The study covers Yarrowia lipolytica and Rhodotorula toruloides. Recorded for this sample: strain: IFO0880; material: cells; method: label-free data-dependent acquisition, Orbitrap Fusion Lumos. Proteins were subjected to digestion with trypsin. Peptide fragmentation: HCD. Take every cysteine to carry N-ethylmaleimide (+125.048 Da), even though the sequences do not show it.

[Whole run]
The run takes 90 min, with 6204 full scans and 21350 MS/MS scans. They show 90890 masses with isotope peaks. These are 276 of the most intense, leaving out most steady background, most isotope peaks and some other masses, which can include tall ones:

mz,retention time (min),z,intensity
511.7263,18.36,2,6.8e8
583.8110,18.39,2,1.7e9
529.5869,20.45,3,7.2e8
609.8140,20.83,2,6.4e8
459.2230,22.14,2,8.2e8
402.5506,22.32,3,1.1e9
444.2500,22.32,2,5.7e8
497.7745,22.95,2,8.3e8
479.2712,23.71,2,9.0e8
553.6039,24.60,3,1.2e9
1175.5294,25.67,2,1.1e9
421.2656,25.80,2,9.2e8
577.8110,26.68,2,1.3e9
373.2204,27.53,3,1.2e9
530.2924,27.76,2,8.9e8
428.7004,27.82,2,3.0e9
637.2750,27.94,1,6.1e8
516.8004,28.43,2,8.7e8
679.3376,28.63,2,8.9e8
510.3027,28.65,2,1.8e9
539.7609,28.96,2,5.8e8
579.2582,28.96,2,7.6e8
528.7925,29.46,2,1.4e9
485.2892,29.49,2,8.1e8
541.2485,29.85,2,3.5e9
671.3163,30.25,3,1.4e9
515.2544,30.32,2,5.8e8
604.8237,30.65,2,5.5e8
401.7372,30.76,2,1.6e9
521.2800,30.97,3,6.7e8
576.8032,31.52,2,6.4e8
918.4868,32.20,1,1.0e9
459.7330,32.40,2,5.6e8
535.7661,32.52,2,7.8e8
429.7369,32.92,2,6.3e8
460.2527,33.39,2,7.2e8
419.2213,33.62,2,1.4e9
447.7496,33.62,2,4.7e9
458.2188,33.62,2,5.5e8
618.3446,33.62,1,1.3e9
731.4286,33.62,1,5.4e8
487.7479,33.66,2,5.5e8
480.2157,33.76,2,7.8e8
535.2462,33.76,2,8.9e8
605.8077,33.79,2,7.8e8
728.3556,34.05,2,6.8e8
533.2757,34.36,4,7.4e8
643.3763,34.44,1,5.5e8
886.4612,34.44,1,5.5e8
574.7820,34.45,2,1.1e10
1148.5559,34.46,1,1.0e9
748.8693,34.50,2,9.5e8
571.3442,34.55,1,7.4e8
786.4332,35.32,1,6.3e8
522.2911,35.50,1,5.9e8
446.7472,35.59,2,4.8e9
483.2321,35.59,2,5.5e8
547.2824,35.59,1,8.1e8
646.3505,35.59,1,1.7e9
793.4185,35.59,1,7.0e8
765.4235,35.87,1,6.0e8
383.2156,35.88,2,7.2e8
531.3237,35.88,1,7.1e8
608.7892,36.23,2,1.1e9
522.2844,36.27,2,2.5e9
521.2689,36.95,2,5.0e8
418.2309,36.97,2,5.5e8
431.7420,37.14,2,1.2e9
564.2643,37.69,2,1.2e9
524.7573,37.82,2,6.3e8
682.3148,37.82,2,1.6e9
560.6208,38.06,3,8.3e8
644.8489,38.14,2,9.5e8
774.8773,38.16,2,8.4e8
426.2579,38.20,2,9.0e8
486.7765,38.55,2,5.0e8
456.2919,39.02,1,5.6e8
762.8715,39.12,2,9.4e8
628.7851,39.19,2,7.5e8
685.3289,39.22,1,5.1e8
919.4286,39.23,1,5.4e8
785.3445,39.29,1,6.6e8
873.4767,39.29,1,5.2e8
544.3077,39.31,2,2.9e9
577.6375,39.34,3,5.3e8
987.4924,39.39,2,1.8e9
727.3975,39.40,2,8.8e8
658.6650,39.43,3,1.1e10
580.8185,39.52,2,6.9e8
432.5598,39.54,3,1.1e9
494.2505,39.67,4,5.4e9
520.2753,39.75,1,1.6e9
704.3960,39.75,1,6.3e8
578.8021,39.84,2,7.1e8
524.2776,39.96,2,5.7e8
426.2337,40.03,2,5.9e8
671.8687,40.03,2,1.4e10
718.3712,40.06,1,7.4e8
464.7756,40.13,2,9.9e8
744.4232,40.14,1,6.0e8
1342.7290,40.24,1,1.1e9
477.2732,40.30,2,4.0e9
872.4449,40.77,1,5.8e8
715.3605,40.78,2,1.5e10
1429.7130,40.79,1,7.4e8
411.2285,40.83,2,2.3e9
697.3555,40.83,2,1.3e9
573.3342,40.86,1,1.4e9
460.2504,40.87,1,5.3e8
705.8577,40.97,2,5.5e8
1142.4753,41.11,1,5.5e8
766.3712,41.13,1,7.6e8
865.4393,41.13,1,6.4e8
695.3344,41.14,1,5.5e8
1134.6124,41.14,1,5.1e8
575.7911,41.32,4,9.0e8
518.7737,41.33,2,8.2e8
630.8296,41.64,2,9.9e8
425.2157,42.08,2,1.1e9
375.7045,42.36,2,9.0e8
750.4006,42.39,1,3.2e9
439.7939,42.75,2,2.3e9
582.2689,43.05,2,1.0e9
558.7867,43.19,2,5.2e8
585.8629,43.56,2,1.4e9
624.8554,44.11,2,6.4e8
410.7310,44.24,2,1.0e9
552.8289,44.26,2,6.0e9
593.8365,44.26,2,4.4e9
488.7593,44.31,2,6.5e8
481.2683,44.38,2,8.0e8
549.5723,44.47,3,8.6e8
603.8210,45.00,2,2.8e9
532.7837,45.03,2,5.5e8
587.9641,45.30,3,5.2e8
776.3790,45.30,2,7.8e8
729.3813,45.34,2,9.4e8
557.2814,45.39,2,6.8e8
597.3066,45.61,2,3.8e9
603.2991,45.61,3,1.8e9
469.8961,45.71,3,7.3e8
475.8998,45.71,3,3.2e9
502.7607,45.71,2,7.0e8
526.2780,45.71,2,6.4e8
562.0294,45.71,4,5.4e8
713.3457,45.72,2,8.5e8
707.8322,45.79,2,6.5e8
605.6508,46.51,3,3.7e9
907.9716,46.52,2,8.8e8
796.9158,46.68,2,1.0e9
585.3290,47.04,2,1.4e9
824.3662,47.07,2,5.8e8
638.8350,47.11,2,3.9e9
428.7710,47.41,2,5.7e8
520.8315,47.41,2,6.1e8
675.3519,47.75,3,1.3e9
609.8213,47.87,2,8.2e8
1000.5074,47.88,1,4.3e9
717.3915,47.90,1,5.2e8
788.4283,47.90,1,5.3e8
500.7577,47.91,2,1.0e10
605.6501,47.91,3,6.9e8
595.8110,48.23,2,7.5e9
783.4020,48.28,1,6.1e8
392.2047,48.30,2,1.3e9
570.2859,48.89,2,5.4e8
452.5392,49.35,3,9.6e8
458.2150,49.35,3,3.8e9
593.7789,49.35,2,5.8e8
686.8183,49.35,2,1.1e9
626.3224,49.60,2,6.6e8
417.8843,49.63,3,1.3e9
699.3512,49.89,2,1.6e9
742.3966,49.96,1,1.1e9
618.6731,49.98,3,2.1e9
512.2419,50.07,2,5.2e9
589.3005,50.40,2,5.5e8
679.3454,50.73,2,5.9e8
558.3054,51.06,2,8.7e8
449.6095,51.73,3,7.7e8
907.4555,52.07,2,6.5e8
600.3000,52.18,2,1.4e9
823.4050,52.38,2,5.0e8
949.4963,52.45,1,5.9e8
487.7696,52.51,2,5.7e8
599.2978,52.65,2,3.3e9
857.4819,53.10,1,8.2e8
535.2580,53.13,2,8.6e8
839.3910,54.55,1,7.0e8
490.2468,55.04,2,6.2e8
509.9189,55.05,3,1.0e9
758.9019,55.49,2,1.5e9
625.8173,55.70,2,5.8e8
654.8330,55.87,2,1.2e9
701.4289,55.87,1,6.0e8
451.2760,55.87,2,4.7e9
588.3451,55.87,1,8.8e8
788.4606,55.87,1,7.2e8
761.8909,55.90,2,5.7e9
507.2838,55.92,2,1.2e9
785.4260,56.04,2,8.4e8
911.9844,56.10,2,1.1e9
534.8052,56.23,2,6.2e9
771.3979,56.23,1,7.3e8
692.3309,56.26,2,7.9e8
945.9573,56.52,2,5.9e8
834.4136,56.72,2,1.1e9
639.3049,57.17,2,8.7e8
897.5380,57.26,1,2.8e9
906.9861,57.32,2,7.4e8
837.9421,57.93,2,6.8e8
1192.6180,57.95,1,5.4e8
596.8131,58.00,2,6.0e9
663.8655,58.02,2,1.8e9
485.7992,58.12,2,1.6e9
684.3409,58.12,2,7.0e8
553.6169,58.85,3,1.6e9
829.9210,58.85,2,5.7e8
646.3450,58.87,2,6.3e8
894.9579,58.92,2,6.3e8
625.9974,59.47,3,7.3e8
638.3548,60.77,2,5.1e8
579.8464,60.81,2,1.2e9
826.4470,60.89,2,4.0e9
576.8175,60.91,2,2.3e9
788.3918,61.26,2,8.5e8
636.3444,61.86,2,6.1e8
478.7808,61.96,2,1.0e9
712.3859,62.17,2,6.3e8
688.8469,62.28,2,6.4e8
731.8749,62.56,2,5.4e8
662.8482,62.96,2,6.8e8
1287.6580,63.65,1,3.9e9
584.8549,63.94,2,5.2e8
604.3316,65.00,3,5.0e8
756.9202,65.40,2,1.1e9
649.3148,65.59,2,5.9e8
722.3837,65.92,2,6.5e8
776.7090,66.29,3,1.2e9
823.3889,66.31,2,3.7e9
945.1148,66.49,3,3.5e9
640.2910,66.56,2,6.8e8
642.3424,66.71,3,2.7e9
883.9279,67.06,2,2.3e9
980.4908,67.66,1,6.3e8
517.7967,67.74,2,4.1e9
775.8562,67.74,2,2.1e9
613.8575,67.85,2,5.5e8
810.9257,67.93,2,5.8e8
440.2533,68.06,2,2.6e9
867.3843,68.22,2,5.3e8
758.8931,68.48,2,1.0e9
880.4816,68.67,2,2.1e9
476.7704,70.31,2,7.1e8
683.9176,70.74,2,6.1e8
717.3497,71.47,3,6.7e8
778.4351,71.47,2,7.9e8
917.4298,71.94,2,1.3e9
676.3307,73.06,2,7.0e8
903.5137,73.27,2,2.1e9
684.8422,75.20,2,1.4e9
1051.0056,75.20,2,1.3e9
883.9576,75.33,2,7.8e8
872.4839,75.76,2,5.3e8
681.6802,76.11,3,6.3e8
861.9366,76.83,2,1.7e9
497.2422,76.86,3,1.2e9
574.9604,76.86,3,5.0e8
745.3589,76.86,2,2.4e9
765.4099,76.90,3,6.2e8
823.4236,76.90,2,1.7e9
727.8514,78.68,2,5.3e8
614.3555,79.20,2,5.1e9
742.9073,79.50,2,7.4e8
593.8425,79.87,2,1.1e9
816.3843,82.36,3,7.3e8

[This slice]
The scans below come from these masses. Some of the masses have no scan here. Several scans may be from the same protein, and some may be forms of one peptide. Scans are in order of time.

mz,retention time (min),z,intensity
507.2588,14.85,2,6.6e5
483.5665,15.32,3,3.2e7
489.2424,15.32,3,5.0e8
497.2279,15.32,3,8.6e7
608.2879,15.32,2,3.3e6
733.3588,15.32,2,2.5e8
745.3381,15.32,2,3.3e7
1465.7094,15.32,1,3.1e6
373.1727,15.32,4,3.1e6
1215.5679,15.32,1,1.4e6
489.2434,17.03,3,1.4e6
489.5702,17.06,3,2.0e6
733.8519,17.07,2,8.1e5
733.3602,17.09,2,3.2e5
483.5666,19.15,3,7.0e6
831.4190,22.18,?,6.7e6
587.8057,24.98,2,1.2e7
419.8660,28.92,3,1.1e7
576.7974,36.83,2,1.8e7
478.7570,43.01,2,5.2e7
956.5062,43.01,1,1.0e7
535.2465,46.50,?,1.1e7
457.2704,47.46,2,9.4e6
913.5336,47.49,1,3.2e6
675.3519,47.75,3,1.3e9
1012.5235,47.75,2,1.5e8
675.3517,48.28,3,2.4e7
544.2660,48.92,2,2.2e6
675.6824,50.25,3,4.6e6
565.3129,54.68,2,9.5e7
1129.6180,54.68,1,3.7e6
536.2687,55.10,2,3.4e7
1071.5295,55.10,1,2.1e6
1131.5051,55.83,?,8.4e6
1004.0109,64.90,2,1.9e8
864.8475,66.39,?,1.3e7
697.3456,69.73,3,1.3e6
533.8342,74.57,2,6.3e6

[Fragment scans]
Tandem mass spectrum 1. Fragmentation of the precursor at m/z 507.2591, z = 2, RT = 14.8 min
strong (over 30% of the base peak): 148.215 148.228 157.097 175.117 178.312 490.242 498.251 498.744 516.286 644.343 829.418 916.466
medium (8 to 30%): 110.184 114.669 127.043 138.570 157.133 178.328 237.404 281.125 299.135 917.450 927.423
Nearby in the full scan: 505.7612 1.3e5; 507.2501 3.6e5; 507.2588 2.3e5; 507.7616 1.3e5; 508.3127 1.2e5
Labelled peaks:
y1	175.117
y5	516.286
y6	644.343
y8	829.418
y9	916.466
b3	299.135
b3-H2O	281.125
a2	157.097
p-H2O++	498.251
p-NH3++	498.744
Top candidate: PSNAQANGVR (confidence 0.99)
Source protein: Profilin (FGENESH: predicted gene_10.13, A0A061AKI4)

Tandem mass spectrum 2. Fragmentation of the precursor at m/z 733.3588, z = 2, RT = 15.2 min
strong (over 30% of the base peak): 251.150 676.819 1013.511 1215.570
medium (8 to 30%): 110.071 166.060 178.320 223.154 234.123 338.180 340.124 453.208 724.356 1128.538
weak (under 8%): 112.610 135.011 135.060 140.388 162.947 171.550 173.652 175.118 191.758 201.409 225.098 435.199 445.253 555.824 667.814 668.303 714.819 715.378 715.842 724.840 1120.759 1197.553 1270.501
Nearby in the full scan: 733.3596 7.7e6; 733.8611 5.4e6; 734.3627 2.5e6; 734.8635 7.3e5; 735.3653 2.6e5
Labelled peaks:
y1	175.118
y4	445.253
y7	715.378
y10	1013.511
y11	1128.538
y12	1215.570
y13++	676.819
b2	251.150
b3	338.180
b4	453.208
y12-H2O	1197.553
y13-H2O++	667.814
y13-NH3++	668.303
b4-H2O	435.199
a2	223.154
p-H2O++	724.356
p-NH3++	724.840
internal-HS	225.098
internal-HSD	340.124
imm. H	110.071
Top candidate: IHSDPSNAQANGVR (confidence 0.99)
Source protein: Profilin (FGENESH: predicted gene_10.13, A0A061AKI4)

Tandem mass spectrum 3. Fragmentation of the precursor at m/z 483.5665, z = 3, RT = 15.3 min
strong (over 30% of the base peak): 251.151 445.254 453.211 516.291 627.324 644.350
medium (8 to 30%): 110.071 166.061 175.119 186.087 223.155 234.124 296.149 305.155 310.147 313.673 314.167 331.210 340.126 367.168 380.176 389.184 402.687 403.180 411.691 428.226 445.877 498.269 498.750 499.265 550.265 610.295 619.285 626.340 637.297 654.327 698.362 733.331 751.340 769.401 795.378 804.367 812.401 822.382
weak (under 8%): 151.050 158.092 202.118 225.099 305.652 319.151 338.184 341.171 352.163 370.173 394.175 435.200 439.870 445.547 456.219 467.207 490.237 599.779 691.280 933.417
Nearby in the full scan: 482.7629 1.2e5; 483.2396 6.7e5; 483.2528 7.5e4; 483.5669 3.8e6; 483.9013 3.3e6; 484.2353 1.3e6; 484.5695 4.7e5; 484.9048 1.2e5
Compared with scan 2, the neutral mass is about 17.03 Da lighter. Shared peaks include scan 2's b2, b3, b4, y1 and y4. Shifted by that mass: scan 2's y7 to 698.362.
Labelled peaks:
y1	175.119
y3	331.210
y4	445.254
y5	516.291
y6	627.324
y6++	314.167
y7	698.362
y8	812.401
y10++	498.750
y12++	599.779
y13+++	445.877
b2	251.151
b3	338.184
b4	453.211
b5	550.265
b6	637.297
b6++	319.151
b7	751.340
b8	822.382
b8++	411.691
b9	933.417
b9++	467.207
y1-NH3	158.092
y4-NH3	428.226
y5-NH3	499.265
y6-NH3	610.295
y6-NH3++	305.652
y7-NH3++	341.171
y8-NH3	795.378
y10-NH3++	490.237
b4-H2O	435.200
b6-H2O	619.285
b6-H2O++	310.147
b7-H2O	733.331
b7-H2O++	367.168
b8-H2O	804.367
b8-H2O++	402.687
b8-NH3++	403.180
a2	223.155
internal-NA	186.087
internal-HS	225.099
internal-HSD	340.126
internal-PSNA	370.173
imm. H	110.071
Top candidate: IHSDPSNAQ(-nh3)ANGVR (confidence 0.90)
Source protein: Profilin (FGENESH: predicted gene_10.13, A0A061AKI4)

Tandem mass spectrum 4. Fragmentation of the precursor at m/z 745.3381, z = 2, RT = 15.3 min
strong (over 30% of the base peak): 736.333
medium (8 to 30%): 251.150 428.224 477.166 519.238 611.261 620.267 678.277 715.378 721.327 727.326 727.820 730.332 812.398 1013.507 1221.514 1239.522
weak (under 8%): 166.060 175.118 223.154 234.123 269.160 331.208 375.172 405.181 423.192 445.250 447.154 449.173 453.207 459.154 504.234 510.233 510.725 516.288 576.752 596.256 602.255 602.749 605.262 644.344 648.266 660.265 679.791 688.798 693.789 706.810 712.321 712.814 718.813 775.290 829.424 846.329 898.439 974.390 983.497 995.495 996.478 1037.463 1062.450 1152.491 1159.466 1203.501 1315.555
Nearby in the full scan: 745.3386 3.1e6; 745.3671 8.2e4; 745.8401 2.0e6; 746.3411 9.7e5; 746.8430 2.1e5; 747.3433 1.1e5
Against scan 2, this peptide measures about 23.96 Da heavier. The peaks in common include scan 2's b2, y1, y4, y7 and y10. Moved by the same mass, divided by the ion's charge: that scan's b4 to 477.166, y11 to 1152.491, y12 to 1239.522, y13++ to 688.798.
Labelled peaks:
y1	175.118
y3	331.208
y4	445.250
y5	516.288
y6	644.344
y7	715.378
y8	829.424
y10	1013.507
y11	1152.491
y11++	576.752
y12	1239.522
y12++	620.267
y13++	688.798
b2	251.150
b4	477.166
b7	775.290
b8	846.329
b9	974.390
b11	1159.466
b13	1315.555
y4-NH3	428.224
y8-NH3	812.398
y9-H2O	898.439
y10-H2O	995.495
y10-NH3	996.478
y12-H2O	1221.514
y12-H2O++	611.261
y13-H2O++	679.791
b4-H2O	459.154
a2	223.154
a4	449.173
p-H2O++	736.333
Top candidate: IHSDPSNAQANGVR plus an aluminium ion in place of three protons (+23.958 Da), site not determined (confidence 0.90)
Source protein: Profilin (FGENESH: predicted gene_10.13, A0A061AKI4)

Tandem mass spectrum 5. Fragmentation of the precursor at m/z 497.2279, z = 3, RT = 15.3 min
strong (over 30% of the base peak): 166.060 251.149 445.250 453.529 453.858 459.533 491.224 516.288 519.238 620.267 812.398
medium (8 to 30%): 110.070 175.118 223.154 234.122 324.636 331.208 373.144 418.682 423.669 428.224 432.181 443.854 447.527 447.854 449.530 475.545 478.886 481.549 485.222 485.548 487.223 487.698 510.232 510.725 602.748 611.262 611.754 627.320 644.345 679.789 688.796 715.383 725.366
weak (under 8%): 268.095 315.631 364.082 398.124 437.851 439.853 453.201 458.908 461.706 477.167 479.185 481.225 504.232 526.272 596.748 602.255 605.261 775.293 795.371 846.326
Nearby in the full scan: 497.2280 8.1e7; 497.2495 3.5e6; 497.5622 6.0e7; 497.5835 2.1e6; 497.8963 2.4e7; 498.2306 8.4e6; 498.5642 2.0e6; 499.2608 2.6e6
Same neutral mass as scan 4, in a different charge state and at about the same time. Recurring here: scan 4's y1, y3, y4, y5, y6, y7, y12++ and y13++.
Labelled peaks:
y1	175.118
y3	331.208
y4	445.250
y5	516.288
y6	644.345
y7	715.383
y12++	620.267
y13++	688.796
y13+++	459.533
b2	251.149
b4	477.167
b7	775.293
b8	846.326
b8++	423.669
b9++	487.698
y4-NH3	428.224
y6-NH3	627.320
y8-NH3	812.398
y12-H2O++	611.262
y12-NH3++	611.754
y13-H2O++	679.789
b9-NH3++	479.185
a2	223.154
p-H2O+++	491.224
internal-HSD(al)	364.082
imm. H	110.070
Top candidate: IHSDPSNAQANGVR, carrying an aluminium ion in place of three protons (+23.958 Da) at an undetermined site (confidence 0.90)
Source protein: Profilin (FGENESH: predicted gene_10.13, A0A061AKI4)

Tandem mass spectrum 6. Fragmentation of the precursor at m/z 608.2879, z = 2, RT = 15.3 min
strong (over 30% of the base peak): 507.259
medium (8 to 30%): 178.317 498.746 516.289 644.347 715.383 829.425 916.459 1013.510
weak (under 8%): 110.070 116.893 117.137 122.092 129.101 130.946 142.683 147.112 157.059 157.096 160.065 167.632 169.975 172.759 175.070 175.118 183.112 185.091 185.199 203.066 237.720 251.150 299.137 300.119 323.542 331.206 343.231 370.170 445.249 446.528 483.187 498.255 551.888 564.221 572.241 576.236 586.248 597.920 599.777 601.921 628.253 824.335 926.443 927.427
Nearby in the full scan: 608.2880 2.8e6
Relative to scan 1, this peptide measures about 202.06 Da heavier. The peaks in common include scan 1's y1, y5, y6, y8 and y9.
Labelled peaks:
y1	175.118
y3	331.206
y4	445.249
y5	516.289
y6	644.347
y7	715.383
y8	829.425
y9	916.459
y10	1013.510
y10++	507.259
b2	203.066
b3	300.119
y10-H2O++	498.255
y10-NH3++	498.746
b5-H2O	483.187
a2	175.070
p-NH3++	599.777
internal-GV-CO	129.101
internal-GV	157.096
internal-PS	185.091
internal-PSN	299.137
internal-PSNA	370.170
Top candidate: SDPSNAQANGVR (confidence 0.99)
Source protein: Profilin (FGENESH: predicted gene_10.13, A0A061AKI4)

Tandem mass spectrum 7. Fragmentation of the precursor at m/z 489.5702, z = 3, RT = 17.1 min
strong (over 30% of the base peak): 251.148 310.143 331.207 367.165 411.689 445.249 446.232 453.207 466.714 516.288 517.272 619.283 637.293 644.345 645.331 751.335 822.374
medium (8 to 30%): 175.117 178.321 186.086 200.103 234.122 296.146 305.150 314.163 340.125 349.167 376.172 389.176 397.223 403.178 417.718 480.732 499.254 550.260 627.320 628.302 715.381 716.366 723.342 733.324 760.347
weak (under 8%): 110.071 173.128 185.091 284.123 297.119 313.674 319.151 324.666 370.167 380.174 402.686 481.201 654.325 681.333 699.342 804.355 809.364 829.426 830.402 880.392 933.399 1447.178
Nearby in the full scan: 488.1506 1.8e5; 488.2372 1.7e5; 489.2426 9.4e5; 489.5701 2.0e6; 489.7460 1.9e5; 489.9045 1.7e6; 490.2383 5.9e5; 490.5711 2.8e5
Against scan 2, this peptide measures about 0.99 Da heavier. Shared peaks include scan 2's b2, b4 and y1. Moved by the same mass: that scan's y4 to 446.232, y7 to 716.366.
Labelled peaks:
y1	175.117
y3	331.207
y4	446.232
y5	517.272
y6	645.331
y7	716.366
y8	830.402
b2	251.148
b4	453.207
b5	550.260
b6	637.293
b6++	319.151
b7	751.335
b7++	376.172
b8	822.374
b8++	411.689
y6-NH3	628.302
y7-NH3	699.342
b6-H2O	619.283
b6-H2O++	310.143
b7-H2O	733.324
b7-H2O++	367.165
b8-H2O	804.355
b8-H2O++	402.686
b8-NH3++	403.178
b9-NH3	933.399
b9-H2O++	466.714
a7	723.342
internal-PS	185.091
internal-NA	186.086
internal-AQ	200.103
internal-HSD	340.125
imm. H	110.071
Top candidate: IHSDPSNAQAN(deam)GVR (confidence 0.95)
Source protein: Profilin (FGENESH: predicted gene_10.13, A0A061AKI4)

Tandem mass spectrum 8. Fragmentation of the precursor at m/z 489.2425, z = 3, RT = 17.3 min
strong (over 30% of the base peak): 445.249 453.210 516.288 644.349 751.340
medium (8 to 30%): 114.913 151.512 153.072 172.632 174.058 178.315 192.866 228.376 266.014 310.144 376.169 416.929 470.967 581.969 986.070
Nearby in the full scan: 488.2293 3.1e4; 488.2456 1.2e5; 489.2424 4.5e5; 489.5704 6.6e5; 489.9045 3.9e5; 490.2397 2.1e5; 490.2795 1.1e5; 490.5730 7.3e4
Against scan 7, this peptide measures about 0.98 Da lighter. The peaks in common include scan 7's b4, b7 and b7++. Shifted by that mass: scan 7's y4 to 445.249, y5 to 516.288, y6 to 644.349.
Labelled peaks:
y4	445.249
y5	516.288
y6	644.349
b4	453.210
b7	751.340
b7++	376.169
b6-H2O++	310.144
Top candidate: IHSDPSNAQANGVR (confidence 0.90)
Source protein: Profilin (FGENESH: predicted gene_10.13, A0A061AKI4)

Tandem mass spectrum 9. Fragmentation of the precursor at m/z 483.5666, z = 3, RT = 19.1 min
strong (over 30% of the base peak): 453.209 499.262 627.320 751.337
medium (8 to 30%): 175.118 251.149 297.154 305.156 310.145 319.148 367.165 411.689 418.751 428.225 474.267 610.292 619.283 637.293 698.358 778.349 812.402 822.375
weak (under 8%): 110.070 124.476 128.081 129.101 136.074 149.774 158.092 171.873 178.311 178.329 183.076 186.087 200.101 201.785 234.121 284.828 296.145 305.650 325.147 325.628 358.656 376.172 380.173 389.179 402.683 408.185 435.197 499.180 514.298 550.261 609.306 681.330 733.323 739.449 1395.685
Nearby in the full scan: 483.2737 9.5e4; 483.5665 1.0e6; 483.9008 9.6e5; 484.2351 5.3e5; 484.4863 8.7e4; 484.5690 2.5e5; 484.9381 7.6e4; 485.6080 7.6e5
Same precursor as scan 3, but 4 min later. A modification may sit on another residue here, which would move the fragments between the two sites. Recurring here: that scan's b6++, b7, b8, b8++, y1, y6, y7 and y8.
Labelled peaks:
y1	175.118
y4	428.225
y5	499.262
y6	627.320
y7	698.358
y8	812.402
b2	251.149
b4	453.209
b5	550.261
b6	637.293
b6++	319.148
b7	751.337
b7++	376.172
b8	822.375
b8++	411.689
y1-NH3	158.092
y6-NH3	610.292
y6-NH3++	305.650
y7-NH3	681.330
b4-H2O	435.197
b6-H2O	619.283
b6-H2O++	310.145
b7-H2O	733.323
b7-H2O++	367.165
b8-H2O++	402.683
internal-NA	186.087
internal-AQ	200.101
imm. H	110.070
Top candidate: IHSDPSNAQAN(-nh3)GVR (confidence 0.65) or none of these (confidence 0.35)
Source protein: Profilin (FGENESH: predicted gene_10.13, A0A061AKI4), if the peptide is right

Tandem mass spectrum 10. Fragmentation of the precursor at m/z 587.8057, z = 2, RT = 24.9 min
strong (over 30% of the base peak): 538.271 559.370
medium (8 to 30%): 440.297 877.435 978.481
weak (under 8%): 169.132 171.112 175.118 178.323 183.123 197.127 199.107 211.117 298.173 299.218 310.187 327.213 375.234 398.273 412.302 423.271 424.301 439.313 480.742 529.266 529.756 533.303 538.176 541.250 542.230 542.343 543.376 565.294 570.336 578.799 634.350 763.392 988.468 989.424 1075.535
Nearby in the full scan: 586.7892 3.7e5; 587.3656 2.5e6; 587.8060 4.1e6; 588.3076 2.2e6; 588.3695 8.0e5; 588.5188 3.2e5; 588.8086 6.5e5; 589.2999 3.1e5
Labelled peaks:
y1	175.118
y3	375.234
y5	533.303
y6	634.350
y7	763.392
y8	877.435
y9	978.481
y10	1075.535
y10++	538.271
b2	197.127
b3	298.173
y9-H2O++	480.742
y10-H2O++	529.266
y10-NH3++	529.756
a2	169.132
p-H2O++	578.799
Top candidate: VPTNETSASIR (confidence 0.99)
Source protein: FGENESH: predicted gene_9.412 protein (FGENESH: predicted gene_9.412, A0A0K3CL74)

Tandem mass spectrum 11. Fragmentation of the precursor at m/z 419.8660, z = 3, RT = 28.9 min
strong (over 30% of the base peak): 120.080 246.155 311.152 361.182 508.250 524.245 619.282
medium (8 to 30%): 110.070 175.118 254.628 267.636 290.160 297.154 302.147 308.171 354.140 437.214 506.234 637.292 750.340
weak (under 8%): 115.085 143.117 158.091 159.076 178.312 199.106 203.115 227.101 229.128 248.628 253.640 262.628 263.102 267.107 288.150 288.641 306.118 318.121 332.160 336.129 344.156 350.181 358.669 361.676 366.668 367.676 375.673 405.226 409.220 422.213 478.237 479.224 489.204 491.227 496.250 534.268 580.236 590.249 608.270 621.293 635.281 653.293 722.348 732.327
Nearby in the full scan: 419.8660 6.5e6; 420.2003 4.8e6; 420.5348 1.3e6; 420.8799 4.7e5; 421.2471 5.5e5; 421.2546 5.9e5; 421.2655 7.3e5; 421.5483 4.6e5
Labelled peaks:
y1	175.118
y2	246.155
y3	361.182
y4	508.250
y4++	254.628
y5	637.292
y6++	367.676
b3	308.171
b4	437.214
b5	524.245
b5++	262.628
b6	621.293
b6++	311.152
b7	750.340
b7++	375.673
y1-NH3	158.091
y2-NH3	229.128
y3-NH3	344.156
y4-NH3	491.227
y5-H2O	619.282
y6-H2O++	358.669
b3-H2O	290.160
b5-H2O	506.234
b6-H2O++	302.147
b7-H2O	732.327
b7-H2O++	366.668
a2	143.117
a4	409.220
a5	496.250
a7	722.348
internal-PE-CO	199.106
internal-PE	227.101
internal-FD	263.102
internal-HE	267.107
internal-HES-H2O	336.129
internal-HES	354.140
imm. H	110.070
imm. F	120.080
Top candidate: GIHESPEFDAR (confidence 0.99)
Source protein: RHTO0S30e00826g1_1 (RHTO0S_30e00826g, A0A061BIA6)

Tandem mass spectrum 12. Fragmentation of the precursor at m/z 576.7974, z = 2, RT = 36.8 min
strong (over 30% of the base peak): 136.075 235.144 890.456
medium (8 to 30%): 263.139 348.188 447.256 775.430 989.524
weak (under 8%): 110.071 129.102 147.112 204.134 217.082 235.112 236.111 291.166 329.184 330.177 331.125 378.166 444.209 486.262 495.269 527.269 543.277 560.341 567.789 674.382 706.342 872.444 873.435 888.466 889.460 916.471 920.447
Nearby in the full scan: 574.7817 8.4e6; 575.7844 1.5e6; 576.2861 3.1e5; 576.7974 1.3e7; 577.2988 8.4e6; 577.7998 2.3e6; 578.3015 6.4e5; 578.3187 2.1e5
Labelled peaks:
y1	147.112
y2	204.134
y3	291.166
y4	348.188
y5	447.256
y6	560.341
y7	674.382
y8	775.430
y9	890.456
y10	989.524
y10++	495.269
b2	263.139
b3	378.166
b6	706.342
y1-H2O	129.102
y4-H2O	330.177
y7-NH3++	329.184
y9-H2O	872.444
y9-NH3	873.435
y10-H2O++	486.262
a2	235.144
p-H2O++	567.789
internal-DT	217.082
internal-DTN	331.125
internal-DTNL	444.209
imm. Y	136.075
Top candidate: YVDTNLVGSGK (confidence 0.99)
Source protein: Profilin (FGENESH: predicted gene_10.13, A0A061AKI4)

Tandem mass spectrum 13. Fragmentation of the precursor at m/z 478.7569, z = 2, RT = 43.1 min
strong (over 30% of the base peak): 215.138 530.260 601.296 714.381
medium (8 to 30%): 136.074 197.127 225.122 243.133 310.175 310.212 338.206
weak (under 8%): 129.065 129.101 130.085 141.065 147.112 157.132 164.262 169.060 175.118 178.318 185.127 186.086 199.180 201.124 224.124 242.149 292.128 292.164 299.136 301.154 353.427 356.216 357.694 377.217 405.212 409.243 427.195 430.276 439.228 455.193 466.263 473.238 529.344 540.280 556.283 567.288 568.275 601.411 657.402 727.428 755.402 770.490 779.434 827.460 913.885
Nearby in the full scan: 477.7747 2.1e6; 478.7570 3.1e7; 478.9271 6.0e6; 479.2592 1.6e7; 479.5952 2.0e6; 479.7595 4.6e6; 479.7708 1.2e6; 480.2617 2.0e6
Labelled peaks:
y1	147.112
y2	310.175
y3	473.238
y4	530.260
y5	601.296
y5++	301.154
y6	714.381
y6++	357.694
y7	827.460
b2	243.133
b3	356.216
y1-H2O	129.101
y1-NH3	130.085
y2-H2O	292.164
b2-H2O	225.122
b3-H2O	338.206
b4-H2O	409.243
b5-H2O	466.263
a2	215.138
internal-AG	129.065
internal-IA-CO	157.132
internal-IA	185.127
internal-IAG	242.149
internal-AGY	292.128
internal-IAGY	405.212
internal-AGYY	455.193
imm. Y	136.074
Top candidate: ELIAGYYK (confidence 0.99)
Source protein: RHTO0S30e00826g1_1 (RHTO0S_30e00826g, A0A061BIA6)

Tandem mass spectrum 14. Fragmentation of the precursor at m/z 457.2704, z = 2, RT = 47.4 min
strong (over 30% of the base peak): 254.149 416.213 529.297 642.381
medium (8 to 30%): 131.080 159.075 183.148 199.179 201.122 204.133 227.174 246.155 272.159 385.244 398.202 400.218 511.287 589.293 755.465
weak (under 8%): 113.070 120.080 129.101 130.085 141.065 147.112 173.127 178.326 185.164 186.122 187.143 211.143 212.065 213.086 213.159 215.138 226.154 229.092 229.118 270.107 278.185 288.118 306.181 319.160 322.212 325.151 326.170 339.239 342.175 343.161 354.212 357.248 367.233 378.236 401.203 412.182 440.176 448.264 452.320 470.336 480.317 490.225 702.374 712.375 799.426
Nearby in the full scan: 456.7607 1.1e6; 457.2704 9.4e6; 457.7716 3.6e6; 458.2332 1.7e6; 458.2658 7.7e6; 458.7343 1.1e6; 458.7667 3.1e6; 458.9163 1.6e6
Labelled peaks:
y1	147.112
y2	204.133
y3	319.160
y4	416.213
y5	529.297
y6	642.381
y7	755.465
y7++	378.236
b2	159.075
b3	272.159
b4	385.244
y1-H2O	129.101
y1-NH3	130.085
y2-H2O	186.122
y4-H2O	398.202
y5-H2O	511.287
b2-H2O	141.065
b3-H2O	254.149
b4-H2O	367.233
b5-H2O	480.317
a2	131.080
a4	357.248
p-H2O++	448.264
internal-LP-CO	183.148
internal-TI-CO	187.143
internal-IL-CO	199.179
internal-LP	211.143
internal-PD	213.086
internal-TI	215.138
internal-IL	227.174
internal-PDG	270.107
internal-LPD	326.170
Top candidate: GTILLPDGK (confidence 0.99)
Source protein: Threonine dehydratase (RHTO0S_06e00188g, A0A061AVR0)

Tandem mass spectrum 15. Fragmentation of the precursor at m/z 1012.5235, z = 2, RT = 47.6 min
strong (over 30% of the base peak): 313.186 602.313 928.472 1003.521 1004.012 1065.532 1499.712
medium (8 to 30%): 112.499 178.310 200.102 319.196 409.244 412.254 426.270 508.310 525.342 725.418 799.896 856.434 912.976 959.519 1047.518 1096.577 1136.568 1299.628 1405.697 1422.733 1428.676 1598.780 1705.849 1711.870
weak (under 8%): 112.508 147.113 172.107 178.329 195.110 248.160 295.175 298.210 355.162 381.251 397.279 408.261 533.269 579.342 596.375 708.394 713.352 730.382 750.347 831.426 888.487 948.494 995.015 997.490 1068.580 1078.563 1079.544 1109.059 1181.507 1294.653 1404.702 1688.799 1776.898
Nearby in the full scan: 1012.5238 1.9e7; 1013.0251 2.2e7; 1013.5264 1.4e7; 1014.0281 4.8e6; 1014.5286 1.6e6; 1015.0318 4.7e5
Labelled peaks:
y1	147.113
y2	248.160
y3	319.196
y6	602.313
y8	831.426
y9	928.472
y10	1065.532
y10++	533.269
y11	1136.568
y12	1299.628
y13	1428.676
y14	1499.712
y15	1598.780
y15++	799.896
y16	1711.870
y16++	856.434
y17++	912.976
y18++	948.494
b2	200.102
b3	313.186
b4	426.270
b5	525.342
b6	596.375
b7	725.418
b8	888.487
b9	959.519
b10	1096.577
b13	1422.733
b16	1705.849
b17	1776.898
y7-NH3	713.352
y10-H2O	1047.518
b3-H2O	295.175
b4-H2O	408.261
b4-NH3	409.244
b5-NH3	508.310
b6-NH3	579.342
b7-NH3	708.394
b10-H2O	1078.563
b10-NH3	1079.544
b13-NH3	1405.697
a2	172.107
a10	1068.580
p-H2O++	1003.521
p-NH3++	1004.012
internal-AIL	298.210
internal-PGEA	355.162
internal-AILV	397.279
Top candidate: QAILVAEYAHPTQPGEATK (confidence 0.99)
Source protein: Profilin (FGENESH: predicted gene_10.13, A0A061AKI4)

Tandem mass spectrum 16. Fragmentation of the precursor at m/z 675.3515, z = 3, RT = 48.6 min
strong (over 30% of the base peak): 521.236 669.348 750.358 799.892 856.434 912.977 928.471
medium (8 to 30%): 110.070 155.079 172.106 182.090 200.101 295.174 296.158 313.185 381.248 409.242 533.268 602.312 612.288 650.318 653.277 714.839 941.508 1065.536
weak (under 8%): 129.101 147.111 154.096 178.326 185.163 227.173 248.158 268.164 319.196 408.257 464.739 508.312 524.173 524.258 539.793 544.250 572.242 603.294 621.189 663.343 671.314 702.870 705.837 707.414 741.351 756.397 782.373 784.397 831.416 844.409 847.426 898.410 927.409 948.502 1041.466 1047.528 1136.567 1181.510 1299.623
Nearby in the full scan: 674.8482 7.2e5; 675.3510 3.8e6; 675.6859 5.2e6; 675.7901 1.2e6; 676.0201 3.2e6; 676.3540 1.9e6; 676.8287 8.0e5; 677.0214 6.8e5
Same neutral mass as scan 15, in a different charge state. Recurring here: that scan's y10, y10++, y11, y12, y15++, y16++, y17++ and y18++.
Labelled peaks:
y1	147.111
y2	248.158
y3	319.196
y6	602.312
y8	831.416
y9	928.471
y9++	464.739
y10	1065.536
y10++	533.268
y11	1136.567
y12	1299.623
y12++	650.318
y13++	714.839
y14++	750.358
y15++	799.892
y16++	856.434
y17++	912.977
y18++	948.502
b2	200.101
b3	313.185
y1-H2O	129.101
y10-H2O	1047.528
y10-H2O++	524.258
y13-H2O++	705.837
y14-H2O++	741.351
y16-H2O++	847.426
b2-H2O	182.090
b3-H2O	295.174
b3-NH3	296.158
b4-H2O	408.257
b4-NH3	409.242
b5-NH3	508.312
b7-H2O	707.414
b9-H2O	941.508
b13-H2O++	702.870
a2	172.106
p-H2O+++	669.348
internal-PG	155.079
internal-IL	227.173
imm. H	110.070
Top candidate: QAILVAEYAHPTQPGEATK (confidence 0.99)
Source protein: Profilin (FGENESH: predicted gene_10.13, A0A061AKI4)

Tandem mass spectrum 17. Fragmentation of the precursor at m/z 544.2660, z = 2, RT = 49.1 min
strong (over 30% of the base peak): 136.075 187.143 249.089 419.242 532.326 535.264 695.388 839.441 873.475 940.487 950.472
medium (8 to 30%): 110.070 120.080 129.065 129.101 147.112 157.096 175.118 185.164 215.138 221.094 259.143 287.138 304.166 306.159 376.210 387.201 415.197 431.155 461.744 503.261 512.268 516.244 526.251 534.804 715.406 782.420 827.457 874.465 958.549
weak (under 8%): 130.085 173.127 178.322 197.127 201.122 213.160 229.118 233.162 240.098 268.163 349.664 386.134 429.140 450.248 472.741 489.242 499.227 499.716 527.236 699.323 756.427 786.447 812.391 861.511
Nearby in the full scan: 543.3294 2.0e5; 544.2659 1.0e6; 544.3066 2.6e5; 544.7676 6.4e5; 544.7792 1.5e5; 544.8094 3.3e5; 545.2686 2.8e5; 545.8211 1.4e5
Labelled peaks:
y1	175.118
y2	306.159
y3	419.242
y4	532.326
y5	695.388
y6	782.420
y7	839.441
y8	940.487
b2	249.089
y8-H2O++	461.744
a2	221.094
p-CH4SO++	512.268
p-H2O++	535.264
imm. Y	136.075
Top candidate: M(ox)TGSYLLMR (confidence 0.99)
Source protein: YCII-related domain-containing protein (AAT19DRAFT_16801, A0A2T0A4D5)

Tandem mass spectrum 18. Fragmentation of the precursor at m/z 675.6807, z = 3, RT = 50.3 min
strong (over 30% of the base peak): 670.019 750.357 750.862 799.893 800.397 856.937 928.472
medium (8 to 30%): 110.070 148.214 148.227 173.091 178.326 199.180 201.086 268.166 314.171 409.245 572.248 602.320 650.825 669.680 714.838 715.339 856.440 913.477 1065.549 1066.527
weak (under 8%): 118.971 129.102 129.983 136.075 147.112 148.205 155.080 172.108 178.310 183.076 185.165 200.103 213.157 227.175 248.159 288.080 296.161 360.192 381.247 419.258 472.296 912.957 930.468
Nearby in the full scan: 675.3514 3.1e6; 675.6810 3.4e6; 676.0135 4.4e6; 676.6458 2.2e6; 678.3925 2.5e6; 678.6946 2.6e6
Against scan 16, the neutral mass is about 0.99 Da heavier. Recurring here: that scan's y2, y6, y9, y10, y13++, y14++, y15++ and y16++. Shifted by that mass: that scan's b2 to 201.086, b3 to 314.171.
Labelled peaks:
y1	147.112
y2	248.159
y6	602.320
y9	928.472
y10	1065.549
y13++	714.838
y14++	750.357
y15++	799.893
y16++	856.440
b2	201.086
b3	314.171
y1-H2O	129.102
b2-H2O	183.076
b3-H2O	296.161
b4-H2O	409.245
a2	173.091
p-H2O+++	669.680
imm. H	110.070
imm. Y	136.075
y13++ 13C	715.339
Top candidate: Q(deam)AILVAEYAHPTQPGEATK (confidence 0.60) or QAILVAEYAHPTQ(deam)PGEATK (confidence 0.10) or none of these (confidence 0.30)
The fragments leave the site open.
Source protein: Profilin (FGENESH: predicted gene_10.13, A0A061AKI4), if the peptide is right

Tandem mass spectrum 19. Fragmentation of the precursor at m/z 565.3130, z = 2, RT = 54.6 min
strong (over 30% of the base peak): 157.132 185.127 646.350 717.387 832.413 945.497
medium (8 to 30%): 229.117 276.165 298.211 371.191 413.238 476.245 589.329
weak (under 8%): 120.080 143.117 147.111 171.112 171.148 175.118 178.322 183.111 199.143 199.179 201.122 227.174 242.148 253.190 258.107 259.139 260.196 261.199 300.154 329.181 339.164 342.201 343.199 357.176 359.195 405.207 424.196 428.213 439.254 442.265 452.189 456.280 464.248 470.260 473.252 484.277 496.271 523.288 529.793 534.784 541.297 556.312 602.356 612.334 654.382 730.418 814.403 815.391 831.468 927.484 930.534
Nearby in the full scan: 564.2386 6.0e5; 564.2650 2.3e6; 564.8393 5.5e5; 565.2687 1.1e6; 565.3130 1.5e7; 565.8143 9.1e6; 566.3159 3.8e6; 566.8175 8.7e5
Labelled peaks:
y1	175.118
y2	276.165
y3	405.207
y4	476.245
y5	589.329
y6	646.350
y7	717.387
y7++	359.195
y8	832.413
y9	945.497
y9++	473.252
y10++	529.793
b2	185.127
b3	298.211
b4	413.238
b5	484.277
b6	541.297
b7	654.382
y2-NH3	259.139
y8-H2O	814.403
y8-NH3	815.391
y9-H2O	927.484
y9-H2O++	464.248
b6-H2O	523.288
a2	157.132
a5	456.280
p-H2O++	556.312
internal-GL-CO	143.117
internal-GL	171.112
internal-LL-CO	199.179
internal-LD-CO	201.122
internal-LL	227.174
internal-LD	229.117
internal-AGL	242.148
internal-LDA	300.154
internal-LLD	342.201
internal-LDAG	357.176
internal-GLAE	371.191
Top candidate: ALLDAGLAETR (confidence 0.99)
Source protein: Eukaryotic translation initiation factor 3 subunit H (FGENESH: predicted gene_1.383, A0A0K3C769)

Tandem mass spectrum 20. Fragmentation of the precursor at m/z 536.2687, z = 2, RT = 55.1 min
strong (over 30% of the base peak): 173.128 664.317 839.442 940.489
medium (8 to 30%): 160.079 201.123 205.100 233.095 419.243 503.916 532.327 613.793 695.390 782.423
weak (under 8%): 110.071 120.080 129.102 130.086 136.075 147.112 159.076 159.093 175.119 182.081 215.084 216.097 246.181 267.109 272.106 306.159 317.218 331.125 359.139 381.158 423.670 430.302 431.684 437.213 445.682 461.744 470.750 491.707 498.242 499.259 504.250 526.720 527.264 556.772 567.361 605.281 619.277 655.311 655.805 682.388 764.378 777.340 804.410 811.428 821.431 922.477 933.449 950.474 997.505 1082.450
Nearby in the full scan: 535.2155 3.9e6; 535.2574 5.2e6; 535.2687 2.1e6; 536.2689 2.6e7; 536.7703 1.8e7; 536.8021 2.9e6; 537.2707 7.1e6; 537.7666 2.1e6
Compared with scan 17, the neutral mass is about 15.99 Da lighter. Recurring here: that scan's y1, y2, y3, y4, y5, y6, y7 and y8. Moved by the same mass: scan 17's b2 to 233.095.
Labelled peaks:
y1	175.119
y2	306.159
y3	419.243
y4	532.327
y5	695.390
y6	782.423
y7	839.442
y8	940.489
y8++	470.750
b2	233.095
y7-H2O	821.431
y8-H2O	922.477
y8-H2O++	461.744
b2-H2O	215.084
b3-H2O	272.106
b4-H2O	359.139
a2	205.100
p-H2O++	527.264
internal-TG	159.076
imm. Y	136.075
Top candidate: MTGSYLLMR (confidence 0.99)
Source protein: YCII-related domain-containing protein (AAT19DRAFT_16801, A0A2T0A4D5)

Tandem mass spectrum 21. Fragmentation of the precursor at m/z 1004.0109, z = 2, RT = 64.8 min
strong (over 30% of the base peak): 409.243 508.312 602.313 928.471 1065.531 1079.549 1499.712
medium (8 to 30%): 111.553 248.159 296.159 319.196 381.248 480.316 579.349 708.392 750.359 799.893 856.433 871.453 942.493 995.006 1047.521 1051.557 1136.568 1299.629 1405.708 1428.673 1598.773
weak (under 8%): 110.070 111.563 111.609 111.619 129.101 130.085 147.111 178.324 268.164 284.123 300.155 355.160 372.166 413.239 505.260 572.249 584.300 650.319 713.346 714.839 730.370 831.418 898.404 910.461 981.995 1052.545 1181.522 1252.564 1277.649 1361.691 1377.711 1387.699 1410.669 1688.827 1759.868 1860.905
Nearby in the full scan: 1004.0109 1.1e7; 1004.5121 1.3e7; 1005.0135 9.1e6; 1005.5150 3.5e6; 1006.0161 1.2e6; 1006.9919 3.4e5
Relative to scan 15, this peptide measures about 17.03 Da lighter. The peaks in common include scan 15's y10, y11, y12, y13, y14, y15, y15++ and y16++. Moved by the same mass: that scan's b3 to 296.159, b4 to 409.243, b5 to 508.312, b6 to 579.349, b7 to 708.392.
Labelled peaks:
y1	147.111
y2	248.159
y3	319.196
y5	505.260
y6	602.313
y7	730.370
y8	831.418
y9	928.471
y10	1065.531
y11	1136.568
y12	1299.629
y12++	650.319
y13	1428.673
y13++	714.839
y14	1499.712
y14++	750.359
y15	1598.773
y15++	799.893
y16++	856.433
b3	296.159
b4	409.243
b5	508.312
b6	579.349
b7	708.392
b8	871.453
b9	942.493
b10	1079.549
b12	1277.649
b13	1405.708
b16	1688.827
b17	1759.868
b18	1860.905
y1-H2O	129.101
y1-NH3	130.085
y6-H2O	584.300
y7-NH3	713.346
y9-H2O	910.461
y10-H2O	1047.521
y13-H2O	1410.669
b13-H2O	1387.699
a3	268.164
a4	381.248
a5	480.316
a10	1051.557
a13	1377.711
p-H2O++	995.006
internal-PGE	284.123
internal-VAE	300.155
internal-PGEA	355.160
internal-YAH	372.166
internal-LVAE	413.239
imm. H	110.070
Top candidate: (pyro)-QAILVAEYAHPTQPGEATK (confidence 0.99)
Source protein: Profilin (FGENESH: predicted gene_10.13, A0A061AKI4)

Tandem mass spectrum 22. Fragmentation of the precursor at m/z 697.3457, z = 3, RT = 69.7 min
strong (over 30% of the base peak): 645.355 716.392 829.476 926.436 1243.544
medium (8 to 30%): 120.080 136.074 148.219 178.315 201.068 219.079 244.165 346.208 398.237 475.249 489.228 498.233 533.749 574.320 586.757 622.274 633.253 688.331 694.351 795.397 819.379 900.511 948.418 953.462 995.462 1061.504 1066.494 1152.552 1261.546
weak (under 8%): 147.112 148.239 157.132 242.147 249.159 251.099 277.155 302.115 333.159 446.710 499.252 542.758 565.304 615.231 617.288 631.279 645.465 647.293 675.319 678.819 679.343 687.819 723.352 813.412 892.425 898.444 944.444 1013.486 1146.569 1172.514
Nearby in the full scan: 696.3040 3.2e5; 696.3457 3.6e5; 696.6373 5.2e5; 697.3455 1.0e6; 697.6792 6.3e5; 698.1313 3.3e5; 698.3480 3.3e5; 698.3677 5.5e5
Labelled peaks:
y1	147.112
y4	346.208
y5	475.249
y6	574.320
y7	645.355
y8	716.392
y9	829.476
y10	900.511
b7	813.412
b5-H2O	565.304
b6-H2O	694.351
b7-H2O	795.397
internal-AAV	242.147
Top candidate: EPSRLETM(ox)CALAAVEGAAK as its M+2 isotope (confidence 0.99)
Source protein: Eukaryotic translation initiation factor 3 subunit H (FGENESH: predicted gene_1.383, A0A0K3C769)

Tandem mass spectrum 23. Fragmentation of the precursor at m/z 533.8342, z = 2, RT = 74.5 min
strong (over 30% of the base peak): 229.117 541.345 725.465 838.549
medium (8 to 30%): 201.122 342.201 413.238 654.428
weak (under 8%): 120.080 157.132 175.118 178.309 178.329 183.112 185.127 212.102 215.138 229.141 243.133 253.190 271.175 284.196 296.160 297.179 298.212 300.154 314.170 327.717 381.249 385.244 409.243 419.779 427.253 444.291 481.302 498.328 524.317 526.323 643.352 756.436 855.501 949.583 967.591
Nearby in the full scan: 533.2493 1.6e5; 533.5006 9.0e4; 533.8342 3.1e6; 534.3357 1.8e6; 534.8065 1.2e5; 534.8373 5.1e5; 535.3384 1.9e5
Labelled peaks:
y1	175.118
y4	444.291
y5	541.345
y5++	271.175
y6	654.428
y6++	327.717
y7	725.465
y8	838.549
y8++	419.779
y9	967.591
b2	229.117
b3	342.201
b4	413.238
b5	526.323
y5-NH3	524.317
y9-H2O	949.583
a2	201.122
a4	385.244
a5	498.328
internal-IA-CO	157.132
internal-IA	185.127
internal-EI-CO	215.138
internal-EI	243.133
internal-EIA-H2O	296.160
internal-IAL	298.212
internal-EIA	314.170
internal-LPGL	381.249
internal-EIAL	427.253
Top candidate: VEIALPGLVR (confidence 0.99)
Source protein: Maintenance of mitochondrial morphology protein 1 (MMM1, A0A0K3CAB4)

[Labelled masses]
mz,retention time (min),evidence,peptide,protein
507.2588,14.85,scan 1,PSNAQANGVR,Profilin (A0A061AKI4)
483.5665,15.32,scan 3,IHSDPSNAQ(-nh3)ANGVR,Profilin (A0A061AKI4)
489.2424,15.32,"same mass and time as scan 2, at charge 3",IHSDPSNAQANGVR,Profilin (A0A061AKI4)
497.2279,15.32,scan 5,"IHSDPSNAQANGVR, carrying an aluminium ion in place of three protons (+23.958 Da) at an undetermined site",Profilin (A0A061AKI4)
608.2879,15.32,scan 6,SDPSNAQANGVR,Profilin (A0A061AKI4)
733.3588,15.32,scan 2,IHSDPSNAQANGVR,Profilin (A0A061AKI4)
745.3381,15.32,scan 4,IHSDPSNAQANGVR + an aluminium ion in place of three protons (+23.958 Da) (site open),Profilin (A0A061AKI4)
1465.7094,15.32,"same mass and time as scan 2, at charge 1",IHSDPSNAQANGVR,Profilin (A0A061AKI4)
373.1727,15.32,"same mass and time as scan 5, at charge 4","IHSDPSNAQANGVR, carrying an aluminium ion in place of three protons (+23.958 Da) at an undetermined site",Profilin (A0A061AKI4)
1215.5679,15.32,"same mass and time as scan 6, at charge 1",SDPSNAQANGVR,Profilin (A0A061AKI4)
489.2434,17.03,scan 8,IHSDPSNAQANGVR,Profilin (A0A061AKI4)
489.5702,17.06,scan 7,IHSDPSNAQAN(deam)GVR,Profilin (A0A061AKI4)
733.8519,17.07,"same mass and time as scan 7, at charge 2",IHSDPSNAQAN(deam)GVR,Profilin (A0A061AKI4)
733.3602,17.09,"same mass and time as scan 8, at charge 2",IHSDPSNAQANGVR,Profilin (A0A061AKI4)
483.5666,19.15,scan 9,IHSDPSNAQAN(-nh3)GVR (uncertain),"Profilin (A0A061AKI4), if the peptide is right"
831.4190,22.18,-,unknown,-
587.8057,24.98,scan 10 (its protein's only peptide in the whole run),VPTNETSASIR,FGENESH: predicted gene_9.412 protein (A0A0K3CL74) (rests on one peptide)
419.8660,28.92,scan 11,GIHESPEFDAR,RHTO0S30e00826g1_1 (A0A061BIA6)
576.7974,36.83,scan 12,YVDTNLVGSGK,Profilin (A0A061AKI4)
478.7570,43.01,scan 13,ELIAGYYK,RHTO0S30e00826g1_1 (A0A061BIA6)
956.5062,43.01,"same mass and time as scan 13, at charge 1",ELIAGYYK,RHTO0S30e00826g1_1 (A0A061BIA6)
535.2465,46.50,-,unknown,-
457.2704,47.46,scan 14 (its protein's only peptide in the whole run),GTILLPDGK,Threonine dehydratase (A0A061AVR0) (rests on one peptide)
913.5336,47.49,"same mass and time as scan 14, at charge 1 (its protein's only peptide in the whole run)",GTILLPDGK,Threonine dehydratase (A0A061AVR0) (rests on one peptide)
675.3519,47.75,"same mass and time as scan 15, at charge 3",QAILVAEYAHPTQPGEATK,Profilin (A0A061AKI4)
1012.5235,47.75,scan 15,QAILVAEYAHPTQPGEATK,Profilin (A0A061AKI4)
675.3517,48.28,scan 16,QAILVAEYAHPTQPGEATK,Profilin (A0A061AKI4)
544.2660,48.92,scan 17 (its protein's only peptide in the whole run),M(ox)TGSYLLMR,YCII-related domain-containing protein (A0A2T0A4D5) (rests on one peptide)
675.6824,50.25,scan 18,Q(deam)AILVAEYAHPTQPGEATK (uncertain),"Profilin (A0A061AKI4), if the peptide is right"
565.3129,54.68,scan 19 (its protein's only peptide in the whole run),ALLDAGLAETR,Eukaryotic translation initiation factor 3 subunit H (A0A0K3C769) (rests on one peptide)
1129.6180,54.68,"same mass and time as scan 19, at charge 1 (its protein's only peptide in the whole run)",ALLDAGLAETR,Eukaryotic translation initiation factor 3 subunit H (A0A0K3C769) (rests on one peptide)
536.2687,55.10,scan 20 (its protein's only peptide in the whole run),MTGSYLLMR,YCII-related domain-containing protein (A0A2T0A4D5) (rests on one peptide)
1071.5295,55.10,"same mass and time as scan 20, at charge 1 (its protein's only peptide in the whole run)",MTGSYLLMR,YCII-related domain-containing protein (A0A2T0A4D5) (rests on one peptide)
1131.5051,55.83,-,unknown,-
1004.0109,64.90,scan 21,(pyro)-QAILVAEYAHPTQPGEATK,Profilin (A0A061AKI4)
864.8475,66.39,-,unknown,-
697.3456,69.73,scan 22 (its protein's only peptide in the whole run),EPSRLETM(ox)CALAAVEGAAK as its M+2 isotope,Eukaryotic translation initiation factor 3 subunit H (A0A0K3C769) (rests on one peptide)
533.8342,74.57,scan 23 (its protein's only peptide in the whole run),VEIALPGLVR,MMM1 (rests on one peptide)

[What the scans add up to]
- Scans 1, 2, 3, 4, 5, 6, 7, 8, 12, 15, 16 and 21: 5 peptides of Profilin (FGENESH: predicted gene_10.13, A0A061AKI4). These scans cover residues 6-16, 49-62 and 94-112 of its 126 residues. Scans 9 and 18 may belong here too.
- Scans 11 and 13: 2 peptides of RHTO0S30e00826g1_1 (RHTO0S_30e00826g, A0A061BIA6). These scans cover residues 104-122 of its 300 residues.
- Scans 19 and 22: 2 peptides of Eukaryotic translation initiation factor 3 subunit H (FGENESH: predicted gene_1.383, A0A0K3C769). These scans cover residues 34-44 and 397-415 of its 445 residues.